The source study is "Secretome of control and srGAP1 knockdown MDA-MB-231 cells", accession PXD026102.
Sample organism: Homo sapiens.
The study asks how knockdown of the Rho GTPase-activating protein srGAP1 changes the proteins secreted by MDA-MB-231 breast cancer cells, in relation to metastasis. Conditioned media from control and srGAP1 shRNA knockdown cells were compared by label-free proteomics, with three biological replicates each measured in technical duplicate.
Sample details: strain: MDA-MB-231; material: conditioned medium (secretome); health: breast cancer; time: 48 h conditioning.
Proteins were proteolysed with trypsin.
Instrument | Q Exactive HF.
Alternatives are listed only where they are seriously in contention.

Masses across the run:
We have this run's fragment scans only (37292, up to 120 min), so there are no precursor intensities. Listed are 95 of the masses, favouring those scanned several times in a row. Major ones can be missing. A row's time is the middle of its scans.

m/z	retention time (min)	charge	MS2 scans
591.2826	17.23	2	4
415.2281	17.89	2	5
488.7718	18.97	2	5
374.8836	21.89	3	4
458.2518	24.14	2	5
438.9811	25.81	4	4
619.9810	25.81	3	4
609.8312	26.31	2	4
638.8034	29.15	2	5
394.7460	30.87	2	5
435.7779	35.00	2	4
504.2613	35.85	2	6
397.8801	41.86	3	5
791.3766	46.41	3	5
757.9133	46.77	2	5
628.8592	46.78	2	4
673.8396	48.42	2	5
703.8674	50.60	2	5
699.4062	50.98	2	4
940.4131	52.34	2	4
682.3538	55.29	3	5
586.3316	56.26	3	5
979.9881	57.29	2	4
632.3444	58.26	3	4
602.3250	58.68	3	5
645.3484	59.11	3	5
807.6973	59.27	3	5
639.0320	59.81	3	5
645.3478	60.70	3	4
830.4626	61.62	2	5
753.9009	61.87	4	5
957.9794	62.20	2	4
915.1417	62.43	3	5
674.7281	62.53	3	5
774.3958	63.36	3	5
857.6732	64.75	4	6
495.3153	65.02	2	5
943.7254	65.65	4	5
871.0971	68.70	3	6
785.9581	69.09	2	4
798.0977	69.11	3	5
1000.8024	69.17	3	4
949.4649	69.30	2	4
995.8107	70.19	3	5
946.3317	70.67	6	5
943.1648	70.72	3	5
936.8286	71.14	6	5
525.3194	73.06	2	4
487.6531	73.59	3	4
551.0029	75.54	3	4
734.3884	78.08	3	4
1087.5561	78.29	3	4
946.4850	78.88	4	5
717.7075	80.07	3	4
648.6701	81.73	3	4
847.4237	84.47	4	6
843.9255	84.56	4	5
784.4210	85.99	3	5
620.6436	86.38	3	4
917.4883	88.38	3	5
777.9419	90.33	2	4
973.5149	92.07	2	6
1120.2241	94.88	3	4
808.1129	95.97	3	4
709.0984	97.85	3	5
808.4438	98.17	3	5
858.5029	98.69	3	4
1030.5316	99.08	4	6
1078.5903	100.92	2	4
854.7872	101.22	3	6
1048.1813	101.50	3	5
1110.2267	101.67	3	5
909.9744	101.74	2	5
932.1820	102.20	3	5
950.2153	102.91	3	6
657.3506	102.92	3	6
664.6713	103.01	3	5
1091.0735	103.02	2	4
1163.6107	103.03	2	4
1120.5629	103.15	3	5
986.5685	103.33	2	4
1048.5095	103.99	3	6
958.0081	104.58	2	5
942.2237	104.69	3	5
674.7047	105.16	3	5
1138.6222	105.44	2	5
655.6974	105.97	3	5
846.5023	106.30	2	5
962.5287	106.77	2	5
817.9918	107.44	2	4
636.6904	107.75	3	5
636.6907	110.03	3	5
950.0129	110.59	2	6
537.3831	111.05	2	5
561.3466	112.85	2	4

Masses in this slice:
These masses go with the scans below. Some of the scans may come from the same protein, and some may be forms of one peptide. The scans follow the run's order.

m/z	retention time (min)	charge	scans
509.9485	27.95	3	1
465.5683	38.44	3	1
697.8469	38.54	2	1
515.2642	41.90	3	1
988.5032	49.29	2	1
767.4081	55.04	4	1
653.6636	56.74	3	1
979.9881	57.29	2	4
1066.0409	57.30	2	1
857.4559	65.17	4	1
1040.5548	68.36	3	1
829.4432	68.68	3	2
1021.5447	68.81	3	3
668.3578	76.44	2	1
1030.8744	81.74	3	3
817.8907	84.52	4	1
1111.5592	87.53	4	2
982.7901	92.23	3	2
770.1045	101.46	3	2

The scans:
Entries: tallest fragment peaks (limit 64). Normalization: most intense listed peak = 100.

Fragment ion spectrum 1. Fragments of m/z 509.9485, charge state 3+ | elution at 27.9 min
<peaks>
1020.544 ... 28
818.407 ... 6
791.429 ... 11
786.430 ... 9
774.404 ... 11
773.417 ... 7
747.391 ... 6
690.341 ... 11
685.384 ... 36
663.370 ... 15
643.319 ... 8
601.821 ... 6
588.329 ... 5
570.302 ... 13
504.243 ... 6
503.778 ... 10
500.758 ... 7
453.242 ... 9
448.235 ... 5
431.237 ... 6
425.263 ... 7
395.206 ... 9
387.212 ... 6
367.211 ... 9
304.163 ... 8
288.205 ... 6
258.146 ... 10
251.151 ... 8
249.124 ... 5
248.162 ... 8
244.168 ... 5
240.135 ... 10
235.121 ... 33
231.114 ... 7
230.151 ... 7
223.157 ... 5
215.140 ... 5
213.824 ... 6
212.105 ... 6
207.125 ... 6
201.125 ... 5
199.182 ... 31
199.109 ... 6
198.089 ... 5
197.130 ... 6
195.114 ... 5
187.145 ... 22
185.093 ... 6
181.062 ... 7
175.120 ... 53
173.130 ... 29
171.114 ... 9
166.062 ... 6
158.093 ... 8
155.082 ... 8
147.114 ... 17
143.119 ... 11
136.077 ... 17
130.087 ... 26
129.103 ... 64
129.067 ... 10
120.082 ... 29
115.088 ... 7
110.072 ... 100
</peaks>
Best hit: LGSLHPHTPYHIR
Probability correct: 0.99
Fragment assignments: 110.07 immonium H, 136.08 immonium Y, 143.12 a2, 158.09 y1-NH3, 171.11 b2, 175.12 y1, 230.15 a3, 240.14 b3-H2O, 258.15 b3, 288.21 y2, 395.21 internal GSLH, 425.26 y3, 453.24 y7-H2O^2+, 570.30 y9-H2O^2+, 588.33 y4, 685.38 y5, 786.43 y6, 1020.54 y8

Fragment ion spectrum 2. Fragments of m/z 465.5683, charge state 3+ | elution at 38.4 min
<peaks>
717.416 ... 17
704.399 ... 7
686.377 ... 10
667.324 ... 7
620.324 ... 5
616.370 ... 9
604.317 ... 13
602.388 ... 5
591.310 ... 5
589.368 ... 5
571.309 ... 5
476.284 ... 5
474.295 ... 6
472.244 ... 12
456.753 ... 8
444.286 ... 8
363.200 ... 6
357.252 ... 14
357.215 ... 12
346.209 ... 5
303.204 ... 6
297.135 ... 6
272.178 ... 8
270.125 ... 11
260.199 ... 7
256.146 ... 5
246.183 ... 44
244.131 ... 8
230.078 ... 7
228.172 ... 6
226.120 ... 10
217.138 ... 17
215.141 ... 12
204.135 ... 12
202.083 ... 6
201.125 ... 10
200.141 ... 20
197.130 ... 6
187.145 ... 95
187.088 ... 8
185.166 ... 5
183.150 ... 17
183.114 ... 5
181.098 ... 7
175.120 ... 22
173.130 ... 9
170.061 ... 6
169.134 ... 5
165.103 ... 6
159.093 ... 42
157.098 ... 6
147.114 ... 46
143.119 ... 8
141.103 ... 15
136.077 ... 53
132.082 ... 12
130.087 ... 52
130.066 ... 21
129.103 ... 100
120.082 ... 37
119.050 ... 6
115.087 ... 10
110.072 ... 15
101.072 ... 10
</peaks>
Best hit: YKDTPWC(+57.02)SPIK
Probability correct: 0.99
Fragment assignments: 129.10 y1-H2O, 130.09 y1-NH3, 136.08 immonium Y, 147.11 y1, 159.09 immonium W, 260.20 y2, 357.25 y3, 444.29 y4, 604.32 y5

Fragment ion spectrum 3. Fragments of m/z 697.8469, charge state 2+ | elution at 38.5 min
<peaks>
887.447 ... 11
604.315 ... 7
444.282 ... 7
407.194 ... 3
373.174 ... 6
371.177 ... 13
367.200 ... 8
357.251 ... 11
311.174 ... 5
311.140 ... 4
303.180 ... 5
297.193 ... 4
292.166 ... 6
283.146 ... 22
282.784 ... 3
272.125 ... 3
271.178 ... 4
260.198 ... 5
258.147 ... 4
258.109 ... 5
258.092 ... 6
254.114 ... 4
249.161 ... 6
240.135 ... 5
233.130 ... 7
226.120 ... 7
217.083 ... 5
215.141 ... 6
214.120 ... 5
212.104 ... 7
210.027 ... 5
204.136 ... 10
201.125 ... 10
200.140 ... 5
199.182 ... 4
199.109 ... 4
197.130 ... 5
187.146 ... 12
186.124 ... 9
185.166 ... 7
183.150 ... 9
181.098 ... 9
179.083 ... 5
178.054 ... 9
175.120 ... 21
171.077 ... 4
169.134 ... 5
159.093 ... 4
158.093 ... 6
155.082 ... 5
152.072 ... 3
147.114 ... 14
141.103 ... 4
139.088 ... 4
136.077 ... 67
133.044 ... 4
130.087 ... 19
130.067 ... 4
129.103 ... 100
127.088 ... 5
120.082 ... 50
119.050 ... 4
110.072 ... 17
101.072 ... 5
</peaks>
Same neutral mass as scan 2, in a different charge state and at about the same time. Shared peaks include scan 2's y1, y2, y3, y4 and y5.
Best hit: YKDTPWC(+57.02)SPIK
Probability correct: 0.99
Fragment assignments: 129.10 y1-H2O, 130.09 y1-NH3, 133.04 immonium C(cam), 136.08 immonium Y, 147.11 y1, 159.09 immonium W, 260.20 y2, 292.17 b2, 357.25 y3, 407.19 b3, 444.28 y4, 604.32 y5, 887.45 y7

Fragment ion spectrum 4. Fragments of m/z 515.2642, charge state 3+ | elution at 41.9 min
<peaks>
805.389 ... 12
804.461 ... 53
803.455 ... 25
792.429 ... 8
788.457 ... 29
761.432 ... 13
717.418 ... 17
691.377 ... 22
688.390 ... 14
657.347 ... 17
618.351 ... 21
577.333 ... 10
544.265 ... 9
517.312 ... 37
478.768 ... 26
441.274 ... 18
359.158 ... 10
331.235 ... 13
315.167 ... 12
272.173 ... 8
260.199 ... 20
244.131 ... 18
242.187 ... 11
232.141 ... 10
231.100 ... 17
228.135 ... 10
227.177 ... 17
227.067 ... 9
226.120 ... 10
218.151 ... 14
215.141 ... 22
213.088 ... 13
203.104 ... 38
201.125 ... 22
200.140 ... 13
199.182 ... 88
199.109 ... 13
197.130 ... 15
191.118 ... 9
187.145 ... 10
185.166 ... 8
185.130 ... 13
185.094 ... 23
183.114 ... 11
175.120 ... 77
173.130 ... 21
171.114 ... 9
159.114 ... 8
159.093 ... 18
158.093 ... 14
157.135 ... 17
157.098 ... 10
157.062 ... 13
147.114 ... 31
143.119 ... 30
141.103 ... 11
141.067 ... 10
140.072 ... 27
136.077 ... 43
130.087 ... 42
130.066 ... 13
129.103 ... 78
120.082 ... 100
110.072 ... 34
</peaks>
Best hit: TEIEDFPRFPHR
Probability correct: 0.90
Fragment assignments: 110.07 immonium H, 120.08 immonium F, 158.09 y1-NH3, 175.12 y1, 203.10 a2, 213.09 b2-H2O, 231.10 b2, 478.77 y7^2+, 657.35 y10^2+, 792.43 y6-NH3

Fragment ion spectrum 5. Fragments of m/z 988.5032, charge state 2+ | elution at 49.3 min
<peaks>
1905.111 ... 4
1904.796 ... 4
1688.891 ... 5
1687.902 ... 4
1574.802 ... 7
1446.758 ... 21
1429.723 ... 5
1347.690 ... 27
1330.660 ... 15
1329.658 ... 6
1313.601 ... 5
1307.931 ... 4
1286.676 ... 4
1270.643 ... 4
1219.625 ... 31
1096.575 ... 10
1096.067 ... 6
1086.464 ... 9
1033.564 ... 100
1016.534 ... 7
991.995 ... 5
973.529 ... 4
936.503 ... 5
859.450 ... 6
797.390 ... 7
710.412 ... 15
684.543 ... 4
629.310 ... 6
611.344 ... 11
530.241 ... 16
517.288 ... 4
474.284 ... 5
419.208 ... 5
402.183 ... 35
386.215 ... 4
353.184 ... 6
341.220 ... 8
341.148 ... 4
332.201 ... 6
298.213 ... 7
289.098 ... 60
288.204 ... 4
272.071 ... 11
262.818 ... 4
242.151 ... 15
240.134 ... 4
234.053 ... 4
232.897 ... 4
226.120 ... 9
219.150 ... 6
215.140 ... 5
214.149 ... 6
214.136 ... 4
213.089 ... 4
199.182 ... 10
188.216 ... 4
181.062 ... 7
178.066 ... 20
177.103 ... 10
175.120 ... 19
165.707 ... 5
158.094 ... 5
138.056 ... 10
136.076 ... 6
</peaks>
Best hit: C(+57.02)QLQVQGEPPEVHWLR
Probability correct: 0.99
Fragment assignments: 158.09 y1-NH3, 175.12 y1, 242.15 internal QL, 272.07 b2-NH3, 288.20 y2, 289.10 b2, 341.22 internal LQV, 402.18 b3, 474.28 y3, 517.29 y8^2+, 530.24 b4, 611.34 y4, 629.31 b5, 710.41 y5, 936.50 y7, 1016.53 y8-NH3, 1033.56 y8, 1219.63 y10, 1330.66 y11-NH3, 1347.69 y11, 1429.72 y12-NH3, 1446.76 y12, 1574.80 y13, 1687.90 y14, 1688.89 y14 M+1

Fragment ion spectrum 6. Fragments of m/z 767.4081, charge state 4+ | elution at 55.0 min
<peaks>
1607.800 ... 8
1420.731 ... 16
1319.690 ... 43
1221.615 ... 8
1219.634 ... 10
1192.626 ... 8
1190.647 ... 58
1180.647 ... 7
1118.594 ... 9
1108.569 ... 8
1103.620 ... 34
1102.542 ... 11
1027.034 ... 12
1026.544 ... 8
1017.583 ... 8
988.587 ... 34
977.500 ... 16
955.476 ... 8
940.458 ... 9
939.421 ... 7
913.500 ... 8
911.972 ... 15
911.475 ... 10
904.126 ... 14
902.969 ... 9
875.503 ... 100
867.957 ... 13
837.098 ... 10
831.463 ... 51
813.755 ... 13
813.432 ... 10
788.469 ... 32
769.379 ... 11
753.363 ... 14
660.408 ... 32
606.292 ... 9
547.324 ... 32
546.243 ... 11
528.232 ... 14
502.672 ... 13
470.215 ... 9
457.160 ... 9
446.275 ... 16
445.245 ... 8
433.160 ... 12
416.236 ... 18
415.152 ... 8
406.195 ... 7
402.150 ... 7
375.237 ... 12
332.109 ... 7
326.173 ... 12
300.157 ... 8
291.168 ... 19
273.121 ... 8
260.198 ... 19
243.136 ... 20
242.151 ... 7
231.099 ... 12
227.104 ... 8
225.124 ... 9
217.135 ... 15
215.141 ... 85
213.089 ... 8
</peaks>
Best hit: TSQLN(+0.98)VGTSTDVSLKITESDLSQLTASIR as its M+1 isotope
Probability correct: 0.55
Close rivals: TSQ(+0.98)LNVGTSTDVSLKITESDLSQLTASIR as its M+1 isotope 0.30; something else 0.15
Fragment assignments for the first candidate: 213.09 internal TE-H2O, 215.14 internal IT, 231.10 internal TE, 242.15 internal QL, 332.11 internal ESD, 375.24 y3, 433.16 internal TESD, 446.28 y4, 528.23 b5-NH3, 547.32 y5, 660.41 y6, 788.47 y7, 831.46 y15^2+, 875.50 y8, 988.59 y9, 1103.62 y10, 1190.65 y11, 1319.69 y12, 1420.73 y13

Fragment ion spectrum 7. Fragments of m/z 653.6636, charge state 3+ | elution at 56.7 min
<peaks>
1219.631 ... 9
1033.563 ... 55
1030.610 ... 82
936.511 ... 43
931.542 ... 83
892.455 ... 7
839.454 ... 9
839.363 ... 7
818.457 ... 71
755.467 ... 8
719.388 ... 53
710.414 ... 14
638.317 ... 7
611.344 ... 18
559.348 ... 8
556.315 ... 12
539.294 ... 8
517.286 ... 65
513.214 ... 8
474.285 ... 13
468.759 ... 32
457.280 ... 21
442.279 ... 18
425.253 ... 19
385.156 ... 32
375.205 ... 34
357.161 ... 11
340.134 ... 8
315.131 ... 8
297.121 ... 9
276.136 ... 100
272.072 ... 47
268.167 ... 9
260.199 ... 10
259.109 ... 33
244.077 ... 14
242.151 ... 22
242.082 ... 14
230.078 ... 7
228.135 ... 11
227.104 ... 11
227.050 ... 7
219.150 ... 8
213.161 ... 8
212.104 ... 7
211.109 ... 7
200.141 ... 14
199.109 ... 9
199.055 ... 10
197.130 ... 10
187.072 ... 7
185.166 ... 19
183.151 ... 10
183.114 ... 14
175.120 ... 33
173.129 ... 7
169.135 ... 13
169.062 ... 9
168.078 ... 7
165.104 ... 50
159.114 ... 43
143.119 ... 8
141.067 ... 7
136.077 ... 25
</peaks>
Compared with scan 5, the neutral mass is about 17.02 Da lighter. Shared peaks include scan 5's y1, y3, y4, y5, y7, y8, y8^2+ and y10. Moved by the same mass: scan 5's b2 to 272.07, b3 to 385.16, b4 to 513.21.
Best hit: C(+57.02)Q(-17.03)LQVQGEPPEVHWLR
Probability correct: 0.75
Close rivals: something else 0.25
Fragment assignments: 175.12 y1, 244.08 a2, 272.07 b2, 297.12 internal QGE-H2O, 315.13 internal QGE, 357.16 a3, 385.16 b3, 468.76 y7^2+, 474.29 y3, 513.21 b4, 517.29 y8^2+, 611.34 y4, 710.41 y5, 839.45 y6, 936.51 y7, 1033.56 y8, 1219.63 y10

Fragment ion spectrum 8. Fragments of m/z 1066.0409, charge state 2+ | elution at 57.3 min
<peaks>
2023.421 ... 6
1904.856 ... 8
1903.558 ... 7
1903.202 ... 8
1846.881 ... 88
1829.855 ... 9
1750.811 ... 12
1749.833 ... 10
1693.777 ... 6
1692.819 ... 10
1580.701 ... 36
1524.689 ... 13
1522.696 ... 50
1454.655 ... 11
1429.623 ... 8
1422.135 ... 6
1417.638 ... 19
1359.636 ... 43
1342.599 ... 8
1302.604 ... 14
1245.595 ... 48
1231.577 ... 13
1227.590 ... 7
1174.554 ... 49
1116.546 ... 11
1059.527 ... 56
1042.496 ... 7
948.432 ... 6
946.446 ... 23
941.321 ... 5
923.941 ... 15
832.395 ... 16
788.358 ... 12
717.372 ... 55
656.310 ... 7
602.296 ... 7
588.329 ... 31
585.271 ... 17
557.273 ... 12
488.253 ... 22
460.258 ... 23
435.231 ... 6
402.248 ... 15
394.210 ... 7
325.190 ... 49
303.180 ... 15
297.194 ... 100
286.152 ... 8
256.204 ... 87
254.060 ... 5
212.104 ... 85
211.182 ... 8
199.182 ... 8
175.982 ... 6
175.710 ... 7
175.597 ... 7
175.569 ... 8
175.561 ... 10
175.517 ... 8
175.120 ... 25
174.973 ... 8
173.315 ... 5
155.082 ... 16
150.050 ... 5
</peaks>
Best hit: IIPGGIYD(+57.02)ADLNDEWVQR
Probability correct: 0.65
Close rivals: IIPGGIYDAD(+57.02)LNDEWVQR 0.10; something else 0.25
Positional isomers that this scan does not fully resolve.
Fragment assignments for the first candidate: 175.12 y1, 199.18 a2, 212.10 internal PGG, 286.15 y2-NH3, 303.18 y2, 325.19 internal IPGG, 402.25 y3, 488.25 internal PGGIY, 588.33 y4, 717.37 y5, 832.40 y6, 946.45 y7, 1042.50 y8-NH3, 1059.53 y8, 1174.55 y9, 1227.59 y10-H2O, 1245.60 y10, 1417.64 y11, 1580.70 y12, 1693.78 y13, 1750.81 y14

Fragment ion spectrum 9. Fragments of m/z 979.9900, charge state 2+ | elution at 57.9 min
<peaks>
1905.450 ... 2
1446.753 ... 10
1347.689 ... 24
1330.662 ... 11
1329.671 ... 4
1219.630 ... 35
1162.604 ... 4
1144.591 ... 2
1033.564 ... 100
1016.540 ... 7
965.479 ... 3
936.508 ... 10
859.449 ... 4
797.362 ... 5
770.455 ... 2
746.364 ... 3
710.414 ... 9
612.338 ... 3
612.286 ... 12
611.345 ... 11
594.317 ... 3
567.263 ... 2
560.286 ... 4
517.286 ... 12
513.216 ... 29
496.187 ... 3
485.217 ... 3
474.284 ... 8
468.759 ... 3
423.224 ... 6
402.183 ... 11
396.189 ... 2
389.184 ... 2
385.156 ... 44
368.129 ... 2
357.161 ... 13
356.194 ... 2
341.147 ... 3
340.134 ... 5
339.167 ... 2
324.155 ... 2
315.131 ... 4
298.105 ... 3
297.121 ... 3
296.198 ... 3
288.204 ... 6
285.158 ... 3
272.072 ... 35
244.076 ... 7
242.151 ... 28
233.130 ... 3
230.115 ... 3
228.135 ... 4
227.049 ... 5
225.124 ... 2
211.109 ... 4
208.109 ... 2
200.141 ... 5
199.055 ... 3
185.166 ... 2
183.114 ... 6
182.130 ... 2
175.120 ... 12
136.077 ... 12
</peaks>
Relative to scan 5, this peptide measures about 17.03 Da lighter. Recurring here: that scan's y4, y5, y7, y8, y8^2+, y10, y11 and y12. Moved by the same mass: that scan's b2 to 272.07, b3 to 385.16, b4 to 513.22, b5 to 612.29.
Best hit: C(+57.02)Q(-17.03)LQVQGEPPEVHWLR
Probability correct: 0.75
Close rivals: something else 0.25
Fragment assignments: 175.12 y1, 200.14 internal QV-CO, 225.12 internal Q(-17.03)L, 228.14 internal QV, 242.15 internal LQ, 244.08 a2, 272.07 b2, 285.16 internal VQG, 288.20 y2, 297.12 internal QGE-H2O, 315.13 internal QGE, 324.16 internal EPP, 356.19 internal QVQ, 357.16 a3, 368.13 b3-NH3, 385.16 b3, 423.22 internal PPEV, 474.28 y3, 485.22 a4, 496.19 b4-NH3, 513.22 b4, 517.29 y8^2+, 560.29 internal PPEVH, 594.32 y4-NH3, 611.35 y4, 612.29 b5, 710.41 y5, 746.36 internal PPEVHW, 797.36 b7, 936.51 y7, 1016.54 y8-NH3, 1033.56 y8, 1144.59 y9-H2O, 1162.60 y9, 1219.63 y10, 1329.67 y11-H2O, 1330.66 y11-NH3, 1347.69 y11, 1446.75 y12

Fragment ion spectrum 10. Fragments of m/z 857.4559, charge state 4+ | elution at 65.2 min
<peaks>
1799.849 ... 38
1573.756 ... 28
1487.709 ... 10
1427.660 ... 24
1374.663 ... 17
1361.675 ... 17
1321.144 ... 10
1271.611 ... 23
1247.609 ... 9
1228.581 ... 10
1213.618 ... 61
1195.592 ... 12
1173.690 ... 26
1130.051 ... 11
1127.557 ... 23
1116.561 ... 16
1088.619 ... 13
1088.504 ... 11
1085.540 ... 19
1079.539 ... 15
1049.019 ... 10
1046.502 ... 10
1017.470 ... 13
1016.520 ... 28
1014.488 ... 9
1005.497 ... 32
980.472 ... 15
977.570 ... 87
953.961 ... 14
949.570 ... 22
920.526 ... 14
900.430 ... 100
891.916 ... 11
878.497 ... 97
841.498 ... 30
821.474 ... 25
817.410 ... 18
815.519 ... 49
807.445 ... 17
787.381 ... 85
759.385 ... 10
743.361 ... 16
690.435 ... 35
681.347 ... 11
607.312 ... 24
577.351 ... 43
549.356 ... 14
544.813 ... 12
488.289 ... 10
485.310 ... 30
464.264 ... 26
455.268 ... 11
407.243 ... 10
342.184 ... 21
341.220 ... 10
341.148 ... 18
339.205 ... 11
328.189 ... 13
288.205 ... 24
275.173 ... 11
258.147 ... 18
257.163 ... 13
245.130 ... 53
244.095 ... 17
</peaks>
Best hit: AVVHGILMGVPVPFPIPEPDGC(+57.02)KSGINC(+57.02)PIQK
Probability correct: 0.99
Fragment assignments: 245.13 internal PF, 257.16 y2-H2O, 258.15 y2-NH3, 275.17 y2, 339.21 internal PIQ, 342.18 internal PFP, 407.24 b4, 455.27 internal PFPI, 464.26 b5, 485.31 y4, 549.36 a6, 577.35 b6, 681.35 y12^2+, 690.44 b7, 759.39 y6, 787.38 y14^2+, 817.41 y22^3+, 821.47 b8, 878.50 b9, 891.92 y16-NH3^2+, 900.43 y16^2+, 949.57 a10, 977.57 b10, 1005.50 y18^2+, 1016.52 y9, 1127.56 y20^2+, 1173.69 b12, 1361.68 y12, 1573.76 y14, 1799.85 y16

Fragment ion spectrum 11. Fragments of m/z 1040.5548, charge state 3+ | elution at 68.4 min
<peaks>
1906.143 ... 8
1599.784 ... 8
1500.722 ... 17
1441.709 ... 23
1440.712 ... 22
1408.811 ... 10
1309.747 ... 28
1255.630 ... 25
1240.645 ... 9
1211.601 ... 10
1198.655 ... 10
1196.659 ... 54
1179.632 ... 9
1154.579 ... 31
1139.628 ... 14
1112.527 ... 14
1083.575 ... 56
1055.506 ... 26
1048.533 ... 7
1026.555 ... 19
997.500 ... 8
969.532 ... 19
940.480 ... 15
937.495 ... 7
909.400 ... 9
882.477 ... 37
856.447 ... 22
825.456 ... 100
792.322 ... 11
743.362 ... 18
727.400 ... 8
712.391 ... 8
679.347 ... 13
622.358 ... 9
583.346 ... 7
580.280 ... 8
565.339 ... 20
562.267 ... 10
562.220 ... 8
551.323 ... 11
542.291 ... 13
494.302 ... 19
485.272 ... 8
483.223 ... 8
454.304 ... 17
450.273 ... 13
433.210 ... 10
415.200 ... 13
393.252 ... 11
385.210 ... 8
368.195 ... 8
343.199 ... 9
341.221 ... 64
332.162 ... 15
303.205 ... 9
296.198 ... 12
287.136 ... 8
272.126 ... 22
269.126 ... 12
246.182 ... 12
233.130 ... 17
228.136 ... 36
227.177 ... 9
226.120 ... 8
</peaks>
Best hit: NIILEEGK(+57.02)EILVGDVGQTVDDPYATFVK
Probability correct: 0.40
Close rivals: NIILEEGKE(+57.02)ILVGDVGQTVDDPYATFVK 0.25; NIILE(+57.02)EGKEILVGDVGQTVDDPYATFVK 0.05; something else 0.30
Positional isomers that this scan does not fully resolve.
Fragment assignments for the first candidate: 227.18 internal II, 228.14 b2, 246.18 y2, 269.13 internal GQT-H2O, 272.13 internal VGD, 287.14 internal GQT, 332.16 internal PYA, 341.22 b3, 385.21 internal LVGD, 393.25 y3, 433.21 internal PYAT, 454.30 b4, 483.22 internal YATF, 485.27 internal GK(+57.02)EI, 494.30 y4, 542.29 b9^2+, 565.34 y5, 580.28 internal PYATF, 583.35 b5, 679.35 internal PYATFV, 712.39 b6, 825.46 y7, 937.50 b8-NH3, 940.48 y8, 1055.51 y9, 1083.58 b9, 1154.58 y10, 1179.63 b10-NH3, 1196.66 b10, 1255.63 y11, 1309.75 b11, 1408.81 b12, 1440.71 y13, 1441.71 y13 M+1

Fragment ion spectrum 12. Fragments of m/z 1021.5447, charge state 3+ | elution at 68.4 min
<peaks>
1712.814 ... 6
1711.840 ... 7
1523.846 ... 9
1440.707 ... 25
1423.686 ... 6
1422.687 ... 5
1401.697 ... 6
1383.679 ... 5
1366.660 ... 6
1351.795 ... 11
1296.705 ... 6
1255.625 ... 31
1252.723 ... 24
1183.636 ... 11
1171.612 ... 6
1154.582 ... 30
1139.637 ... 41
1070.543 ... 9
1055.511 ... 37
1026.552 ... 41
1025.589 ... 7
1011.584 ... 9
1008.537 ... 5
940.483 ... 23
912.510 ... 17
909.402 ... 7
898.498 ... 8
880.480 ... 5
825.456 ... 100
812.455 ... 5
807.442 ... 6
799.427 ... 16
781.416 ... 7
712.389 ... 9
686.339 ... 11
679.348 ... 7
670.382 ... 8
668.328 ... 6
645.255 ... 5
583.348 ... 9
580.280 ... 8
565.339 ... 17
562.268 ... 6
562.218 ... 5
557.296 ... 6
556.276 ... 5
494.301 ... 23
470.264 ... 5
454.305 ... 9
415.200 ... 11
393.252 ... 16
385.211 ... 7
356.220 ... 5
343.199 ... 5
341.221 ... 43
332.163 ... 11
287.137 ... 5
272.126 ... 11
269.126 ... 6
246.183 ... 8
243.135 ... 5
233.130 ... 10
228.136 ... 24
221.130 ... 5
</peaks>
Best hit: NIILEEGKEILVGDVGQTVDDPYATFVK
Probability correct: 0.99
Fragment assignments: 228.14 b2, 243.14 internal LE, 246.18 y2, 269.13 internal GQT-H2O, 272.13 internal VGD, 287.14 internal GQT, 332.16 internal PYA, 341.22 b3, 356.22 internal ILE, 385.21 internal LVGD, 393.25 y3, 454.31 b4, 494.30 y4, 565.34 y5, 580.28 internal PYATF, 583.35 b5, 679.35 internal PYATFV, 712.39 b6, 807.44 y7-H2O, 825.46 y7, 880.48 b8-NH3, 940.48 y8, 1008.54 b9-H2O, 1026.55 b9, 1055.51 y9, 1139.64 b10, 1154.58 y10, 1252.72 b11, 1255.63 y11, 1351.80 b12, 1366.66 y12-NH3, 1383.68 y12, 1422.69 y13-H2O, 1423.69 y13-NH3, 1440.71 y13, 1523.85 b14, 1711.84 y16

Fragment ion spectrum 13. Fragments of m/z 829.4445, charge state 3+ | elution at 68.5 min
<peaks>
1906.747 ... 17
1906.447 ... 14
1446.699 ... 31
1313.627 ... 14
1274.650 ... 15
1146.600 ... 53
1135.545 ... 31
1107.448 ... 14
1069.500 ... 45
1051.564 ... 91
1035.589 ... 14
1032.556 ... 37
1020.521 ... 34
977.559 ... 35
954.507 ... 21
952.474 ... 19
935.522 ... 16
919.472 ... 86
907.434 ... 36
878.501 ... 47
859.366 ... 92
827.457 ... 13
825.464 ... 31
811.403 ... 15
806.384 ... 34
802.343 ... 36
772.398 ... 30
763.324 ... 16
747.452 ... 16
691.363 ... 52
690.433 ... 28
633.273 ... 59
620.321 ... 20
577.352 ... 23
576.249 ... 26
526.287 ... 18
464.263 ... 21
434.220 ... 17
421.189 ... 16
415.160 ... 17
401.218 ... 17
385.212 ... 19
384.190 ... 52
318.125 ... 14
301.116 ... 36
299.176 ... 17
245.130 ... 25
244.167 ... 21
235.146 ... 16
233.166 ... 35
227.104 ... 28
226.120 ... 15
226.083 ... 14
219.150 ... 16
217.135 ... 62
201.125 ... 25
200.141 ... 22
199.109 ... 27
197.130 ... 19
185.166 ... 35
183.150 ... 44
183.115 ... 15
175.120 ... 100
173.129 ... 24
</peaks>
Best hit: AVVHGILMGVPVPFPIPEPDGC(+57.02)K(+57.02)
Probability correct: 0.30
Close rivals: something else 0.70
Fragment assignments: 421.19 y3, 464.26 b5, 577.35 b6, 633.27 y5, 690.43 b7, 859.37 y7, 878.50 b9, 977.56 b10, 1069.50 y9, 1313.63 y11

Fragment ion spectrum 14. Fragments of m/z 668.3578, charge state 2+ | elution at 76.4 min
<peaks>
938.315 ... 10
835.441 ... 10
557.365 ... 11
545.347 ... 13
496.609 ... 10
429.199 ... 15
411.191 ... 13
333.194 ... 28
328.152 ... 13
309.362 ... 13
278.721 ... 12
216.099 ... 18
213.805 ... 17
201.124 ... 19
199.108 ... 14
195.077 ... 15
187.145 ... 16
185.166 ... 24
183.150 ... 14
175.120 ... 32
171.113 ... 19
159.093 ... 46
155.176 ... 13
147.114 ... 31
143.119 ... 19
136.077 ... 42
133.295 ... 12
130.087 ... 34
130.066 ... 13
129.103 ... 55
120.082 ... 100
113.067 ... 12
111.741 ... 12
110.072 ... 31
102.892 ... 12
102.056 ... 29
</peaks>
Best hit: (+27.99)-GLETFSQLVWK
Probability correct: 0.90
Fragment assignments: 102.06 immonium E, 120.08 immonium F, 129.10 y1-H2O, 130.09 y1-NH3, 147.11 y1, 159.09 immonium W, 171.11 a2, 199.11 b2, 216.10 internal SQ, 328.15 b3, 333.19 y2, 411.19 b4-H2O, 429.20 b4, 545.35 y4

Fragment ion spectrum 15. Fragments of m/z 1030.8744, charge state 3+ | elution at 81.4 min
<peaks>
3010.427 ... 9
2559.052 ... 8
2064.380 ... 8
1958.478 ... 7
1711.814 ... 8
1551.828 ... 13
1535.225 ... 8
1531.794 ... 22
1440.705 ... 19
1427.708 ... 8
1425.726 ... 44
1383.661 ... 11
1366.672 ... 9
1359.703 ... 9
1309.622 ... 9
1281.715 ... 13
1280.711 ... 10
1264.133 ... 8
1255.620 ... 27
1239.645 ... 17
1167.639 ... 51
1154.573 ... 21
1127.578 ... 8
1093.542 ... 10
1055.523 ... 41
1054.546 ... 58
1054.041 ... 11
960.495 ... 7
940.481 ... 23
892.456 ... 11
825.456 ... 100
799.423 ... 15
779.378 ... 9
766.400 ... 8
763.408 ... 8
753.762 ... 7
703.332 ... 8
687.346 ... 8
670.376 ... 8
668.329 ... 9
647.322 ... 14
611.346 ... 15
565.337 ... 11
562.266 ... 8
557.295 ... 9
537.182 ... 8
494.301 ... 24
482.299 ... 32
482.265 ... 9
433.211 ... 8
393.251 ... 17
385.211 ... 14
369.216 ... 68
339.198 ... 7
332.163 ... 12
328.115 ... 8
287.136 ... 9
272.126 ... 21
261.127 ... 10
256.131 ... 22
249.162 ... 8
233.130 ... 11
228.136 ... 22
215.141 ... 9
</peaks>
Against scan 12, the neutral mass is about 27.99 Da heavier. The peaks in common include that scan's y7, y8, y9, y10, y11, y12, y13 and y16. Moved by the same mass: that scan's b2 to 256.13, b3 to 369.22, b4 to 482.30, b5 to 611.35, b9 to 1054.55.
Best hit: (+27.99)-NIILEEGKEILVGDVGQTVDDPYATFVK
Probability correct: 0.90
Fragment assignments: 228.14 a2, 233.13 internal PY-CO, 256.13 b2, 261.13 internal PY, 272.13 internal VGD, 287.14 internal GQT, 328.12 internal DDP, 332.16 internal PYA, 369.22 b3, 385.21 internal LVGD, 393.25 y3, 433.21 internal PYAT, 482.30 b4, 494.30 y4, 565.34 y5, 611.35 b5, 825.46 y7, 940.48 y8, 960.50 b18-NH3^2+, 1054.55 b9, 1055.52 y9, 1154.57 y10, 1167.64 b10, 1255.62 y11, 1280.71 b11, 1281.72 b11 M+1, 1366.67 y12-NH3, 1383.66 y12, 1440.71 y13, 1551.83 b14, 1711.81 y16

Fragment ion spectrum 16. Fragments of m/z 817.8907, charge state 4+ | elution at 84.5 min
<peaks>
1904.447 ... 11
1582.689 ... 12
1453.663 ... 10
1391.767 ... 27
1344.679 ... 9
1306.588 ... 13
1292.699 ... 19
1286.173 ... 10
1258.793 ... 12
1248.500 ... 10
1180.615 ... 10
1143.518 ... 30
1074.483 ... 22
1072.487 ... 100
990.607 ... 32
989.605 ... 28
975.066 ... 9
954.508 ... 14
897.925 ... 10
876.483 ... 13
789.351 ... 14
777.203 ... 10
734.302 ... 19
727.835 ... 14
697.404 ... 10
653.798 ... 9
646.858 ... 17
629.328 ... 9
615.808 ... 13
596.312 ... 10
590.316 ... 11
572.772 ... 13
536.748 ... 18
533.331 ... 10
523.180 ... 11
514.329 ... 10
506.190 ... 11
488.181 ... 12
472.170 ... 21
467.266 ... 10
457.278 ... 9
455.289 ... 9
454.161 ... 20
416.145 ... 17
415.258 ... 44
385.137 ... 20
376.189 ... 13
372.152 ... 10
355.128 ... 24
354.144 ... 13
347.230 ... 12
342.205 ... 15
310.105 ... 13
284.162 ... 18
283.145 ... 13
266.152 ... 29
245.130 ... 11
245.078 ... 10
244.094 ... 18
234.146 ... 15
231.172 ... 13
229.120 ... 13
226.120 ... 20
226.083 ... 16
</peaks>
Best hit: ENFDEVVNDADIILVEFYAPWC(+57.02)GHC(+57.02)KK
Probability correct: 0.90
Fragment assignments: 226.08 b2-H2O, 244.09 b2, 342.21 internal DII, 376.19 internal VEF, 416.15 internal NDAD, 455.29 internal DIIL, 488.18 b4-H2O, 506.19 b4, 536.75 y8^2+, 629.33 y5, 653.80 y10^2+, 734.30 b6, 789.35 y6, 897.93 y14^2+, 1072.49 y8, 1143.52 y9, 1248.50 b11, 1306.59 y10, 1453.66 y11, 1582.69 y12

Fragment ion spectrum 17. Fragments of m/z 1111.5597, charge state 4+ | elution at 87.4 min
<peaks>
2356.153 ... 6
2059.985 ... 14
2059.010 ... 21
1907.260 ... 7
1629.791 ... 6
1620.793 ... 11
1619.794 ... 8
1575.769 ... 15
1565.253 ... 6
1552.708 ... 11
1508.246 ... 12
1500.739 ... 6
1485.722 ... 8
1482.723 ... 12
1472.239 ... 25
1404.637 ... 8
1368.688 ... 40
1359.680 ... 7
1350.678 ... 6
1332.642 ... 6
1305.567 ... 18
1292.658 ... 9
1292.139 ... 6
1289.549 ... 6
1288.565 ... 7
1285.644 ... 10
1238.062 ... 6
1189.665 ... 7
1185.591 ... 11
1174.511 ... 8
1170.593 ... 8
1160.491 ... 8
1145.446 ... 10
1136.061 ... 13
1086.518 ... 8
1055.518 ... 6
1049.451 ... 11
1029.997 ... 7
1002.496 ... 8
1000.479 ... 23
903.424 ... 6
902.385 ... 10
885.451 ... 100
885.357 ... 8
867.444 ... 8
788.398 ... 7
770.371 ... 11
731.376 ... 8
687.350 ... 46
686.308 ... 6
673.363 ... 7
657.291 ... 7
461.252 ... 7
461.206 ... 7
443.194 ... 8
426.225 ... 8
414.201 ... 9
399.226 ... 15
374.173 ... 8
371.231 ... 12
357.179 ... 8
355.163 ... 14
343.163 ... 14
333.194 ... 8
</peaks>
Best hit: GLDLQGFLNDLENAPEFSIVVLHAC(+57.02)AHNPTGIDPTPEQWK
Probability correct: 0.90
Fragment assignments: 333.19 y2, 343.16 internal LND, 355.16 internal PEQ, 357.18 internal DLQ, 371.23 a4, 374.17 internal PEF, 399.23 b4, 414.20 internal DLQG, 461.21 internal PEFS, 461.25 y3, 673.36 internal PEFSIV, 687.35 y5, 731.38 b7, 788.40 y6, 867.44 y7-H2O, 885.45 y7, 1000.48 y8, 1055.52 b10-H2O, 1086.52 y19^2+, 1136.06 y20^2+, 1170.59 y10, 1185.59 y21^2+, 1285.64 y23^2+, 1350.68 y12-H2O, 1368.69 y12, 1472.24 y26^2+, 1482.72 y13, 1500.74 b14, 1619.79 y14, 1620.79 y29-NH3^2+

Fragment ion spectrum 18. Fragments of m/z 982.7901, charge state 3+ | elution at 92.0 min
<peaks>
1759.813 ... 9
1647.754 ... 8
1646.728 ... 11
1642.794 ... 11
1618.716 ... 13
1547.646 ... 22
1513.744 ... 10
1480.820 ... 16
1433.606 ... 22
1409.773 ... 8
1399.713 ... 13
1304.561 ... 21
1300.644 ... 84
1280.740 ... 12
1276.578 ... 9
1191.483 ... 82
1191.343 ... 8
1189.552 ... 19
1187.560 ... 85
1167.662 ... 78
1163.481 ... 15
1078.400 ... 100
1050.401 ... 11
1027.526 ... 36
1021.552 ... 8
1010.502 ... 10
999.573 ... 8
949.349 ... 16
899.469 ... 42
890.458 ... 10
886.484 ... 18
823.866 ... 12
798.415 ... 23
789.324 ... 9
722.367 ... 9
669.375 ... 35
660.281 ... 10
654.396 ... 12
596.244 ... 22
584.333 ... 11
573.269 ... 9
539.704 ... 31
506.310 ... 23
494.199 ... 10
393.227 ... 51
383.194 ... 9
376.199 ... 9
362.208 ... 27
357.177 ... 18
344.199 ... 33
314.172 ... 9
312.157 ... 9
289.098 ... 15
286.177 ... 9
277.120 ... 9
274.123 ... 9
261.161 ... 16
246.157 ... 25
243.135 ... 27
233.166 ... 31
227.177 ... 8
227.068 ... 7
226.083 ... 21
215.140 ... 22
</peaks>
Best hit: DLC(+57.02)RDEC(+57.02)EILENVLC(+57.02)QTEYIFAR
Probability correct: 0.99
Fragment assignments: 215.14 internal EI-CO, 227.18 internal IL, 233.17 internal IF-CO, 243.14 internal EI, 246.16 y2, 261.16 internal IF, 274.12 internal LC(+57.02), 289.10 internal C(+57.02)Q, 357.18 internal LEN, 376.20 y3-NH3, 393.23 y3, 506.31 y4, 539.70 b8^2+, 596.24 b9^2+, 660.28 b5, 669.38 y5, 789.32 b6, 798.42 y6, 823.87 b13^2+, 899.47 y7, 949.35 b7, 1010.50 y8-NH3, 1027.53 y8, 1050.40 a8, 1078.40 b8, 1163.48 a9, 1187.56 y9, 1191.48 b9, 1276.58 a10, 1300.64 y10, 1304.56 b10, 1399.71 y11, 1433.61 b11, 1513.74 y12, 1547.65 b12, 1642.79 y13, 1646.73 b13, 1759.81 b14

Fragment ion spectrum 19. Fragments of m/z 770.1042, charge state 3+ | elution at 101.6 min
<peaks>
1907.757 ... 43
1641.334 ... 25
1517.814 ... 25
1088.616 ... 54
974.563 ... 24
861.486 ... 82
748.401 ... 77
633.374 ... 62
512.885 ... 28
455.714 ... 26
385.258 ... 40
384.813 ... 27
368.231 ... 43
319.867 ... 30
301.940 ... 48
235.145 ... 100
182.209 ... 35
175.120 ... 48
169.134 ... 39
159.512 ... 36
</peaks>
Best hit: YVSLVMPVALFNLIDTFPLR
Probability correct: 0.90
Fragment assignments: 175.12 y1, 235.15 a2, 368.23 y3-NH3, 385.26 y3, 633.37 y5, 748.40 y6, 861.49 y7, 974.56 y8, 1088.62 y9

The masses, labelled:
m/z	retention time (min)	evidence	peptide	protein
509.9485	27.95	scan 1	LGSLHPHTPYHIR	AXL
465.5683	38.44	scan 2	YKDTPWC(+57.02)SPIK	SRPX
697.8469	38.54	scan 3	YKDTPWC(+57.02)SPIK	SRPX
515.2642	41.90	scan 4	TEIEDFPRFPHR	HEXA
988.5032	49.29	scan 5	C(+57.02)QLQVQGEPPEVHWLR	AXL
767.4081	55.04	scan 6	TSQLN(+0.98)VGTSTDVSLKITESDLSQLTASIR as its M+1 isotope (uncertain)	FLNC
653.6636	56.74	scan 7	C(+57.02)Q(-17.03)LQVQGEPPEVHWLR (uncertain)	AXL, if the peptide is right
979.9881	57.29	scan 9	C(+57.02)Q(-17.03)LQVQGEPPEVHWLR (uncertain)	AXL, if the peptide is right
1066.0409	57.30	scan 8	IIPGGIYD(+57.02)ADLNDEWVQR (uncertain)	CST4, if the peptide is right
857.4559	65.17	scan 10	AVVHGILMGVPVPFPIPEPDGC(+57.02)KSGINC(+57.02)PIQK	NPC2
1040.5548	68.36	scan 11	NIILEEGK(+57.02)EILVGDVGQTVDDPYATFVK (only a guess)	CFL1, if the peptide is right
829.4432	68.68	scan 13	AVVHGILMGVPVPFPIPEPDGC(+57.02)K(+57.02) (only a guess)	NPC2, if the peptide is right
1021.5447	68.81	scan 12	NIILEEGKEILVGDVGQTVDDPYATFVK	CFL1
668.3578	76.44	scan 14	(+27.99)-GLETFSQLVWK	HEXA
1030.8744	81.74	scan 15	(+27.99)-NIILEEGKEILVGDVGQTVDDPYATFVK	CFL1
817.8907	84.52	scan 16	ENFDEVVNDADIILVEFYAPWC(+57.02)GHC(+57.02)KK	PDIA4
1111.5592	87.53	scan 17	GLDLQGFLNDLENAPEFSIVVLHAC(+57.02)AHNPTGIDPTPEQWK	GOT1
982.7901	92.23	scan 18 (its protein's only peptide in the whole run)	DLC(+57.02)RDEC(+57.02)EILENVLC(+57.02)QTEYIFAR	ROR1 (rests on one peptide)
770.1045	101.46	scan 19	YVSLVMPVALFNLIDTFPLR	SRPX

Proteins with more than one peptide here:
- Scans 1 and 5: 2 peptides of Tyrosine-protein kinase receptor UFO (AXL, P30530). These scans cover residues 56-71 and 296-308 of its 894 residues. Scans 7 and 9 may belong here too.
- Scans 2, 3 and 19: 2 peptides of Sushi repeat-containing protein SRPX (SRPX, P78539). These scans cover residues 51-61 and 429-448 of its 464 residues.
- Scans 4 and 14: 2 peptides of Beta-hexosaminidase subunit alpha (HEXA, P06865). These scans cover residues 138-148 and 159-170 of its 529 residues.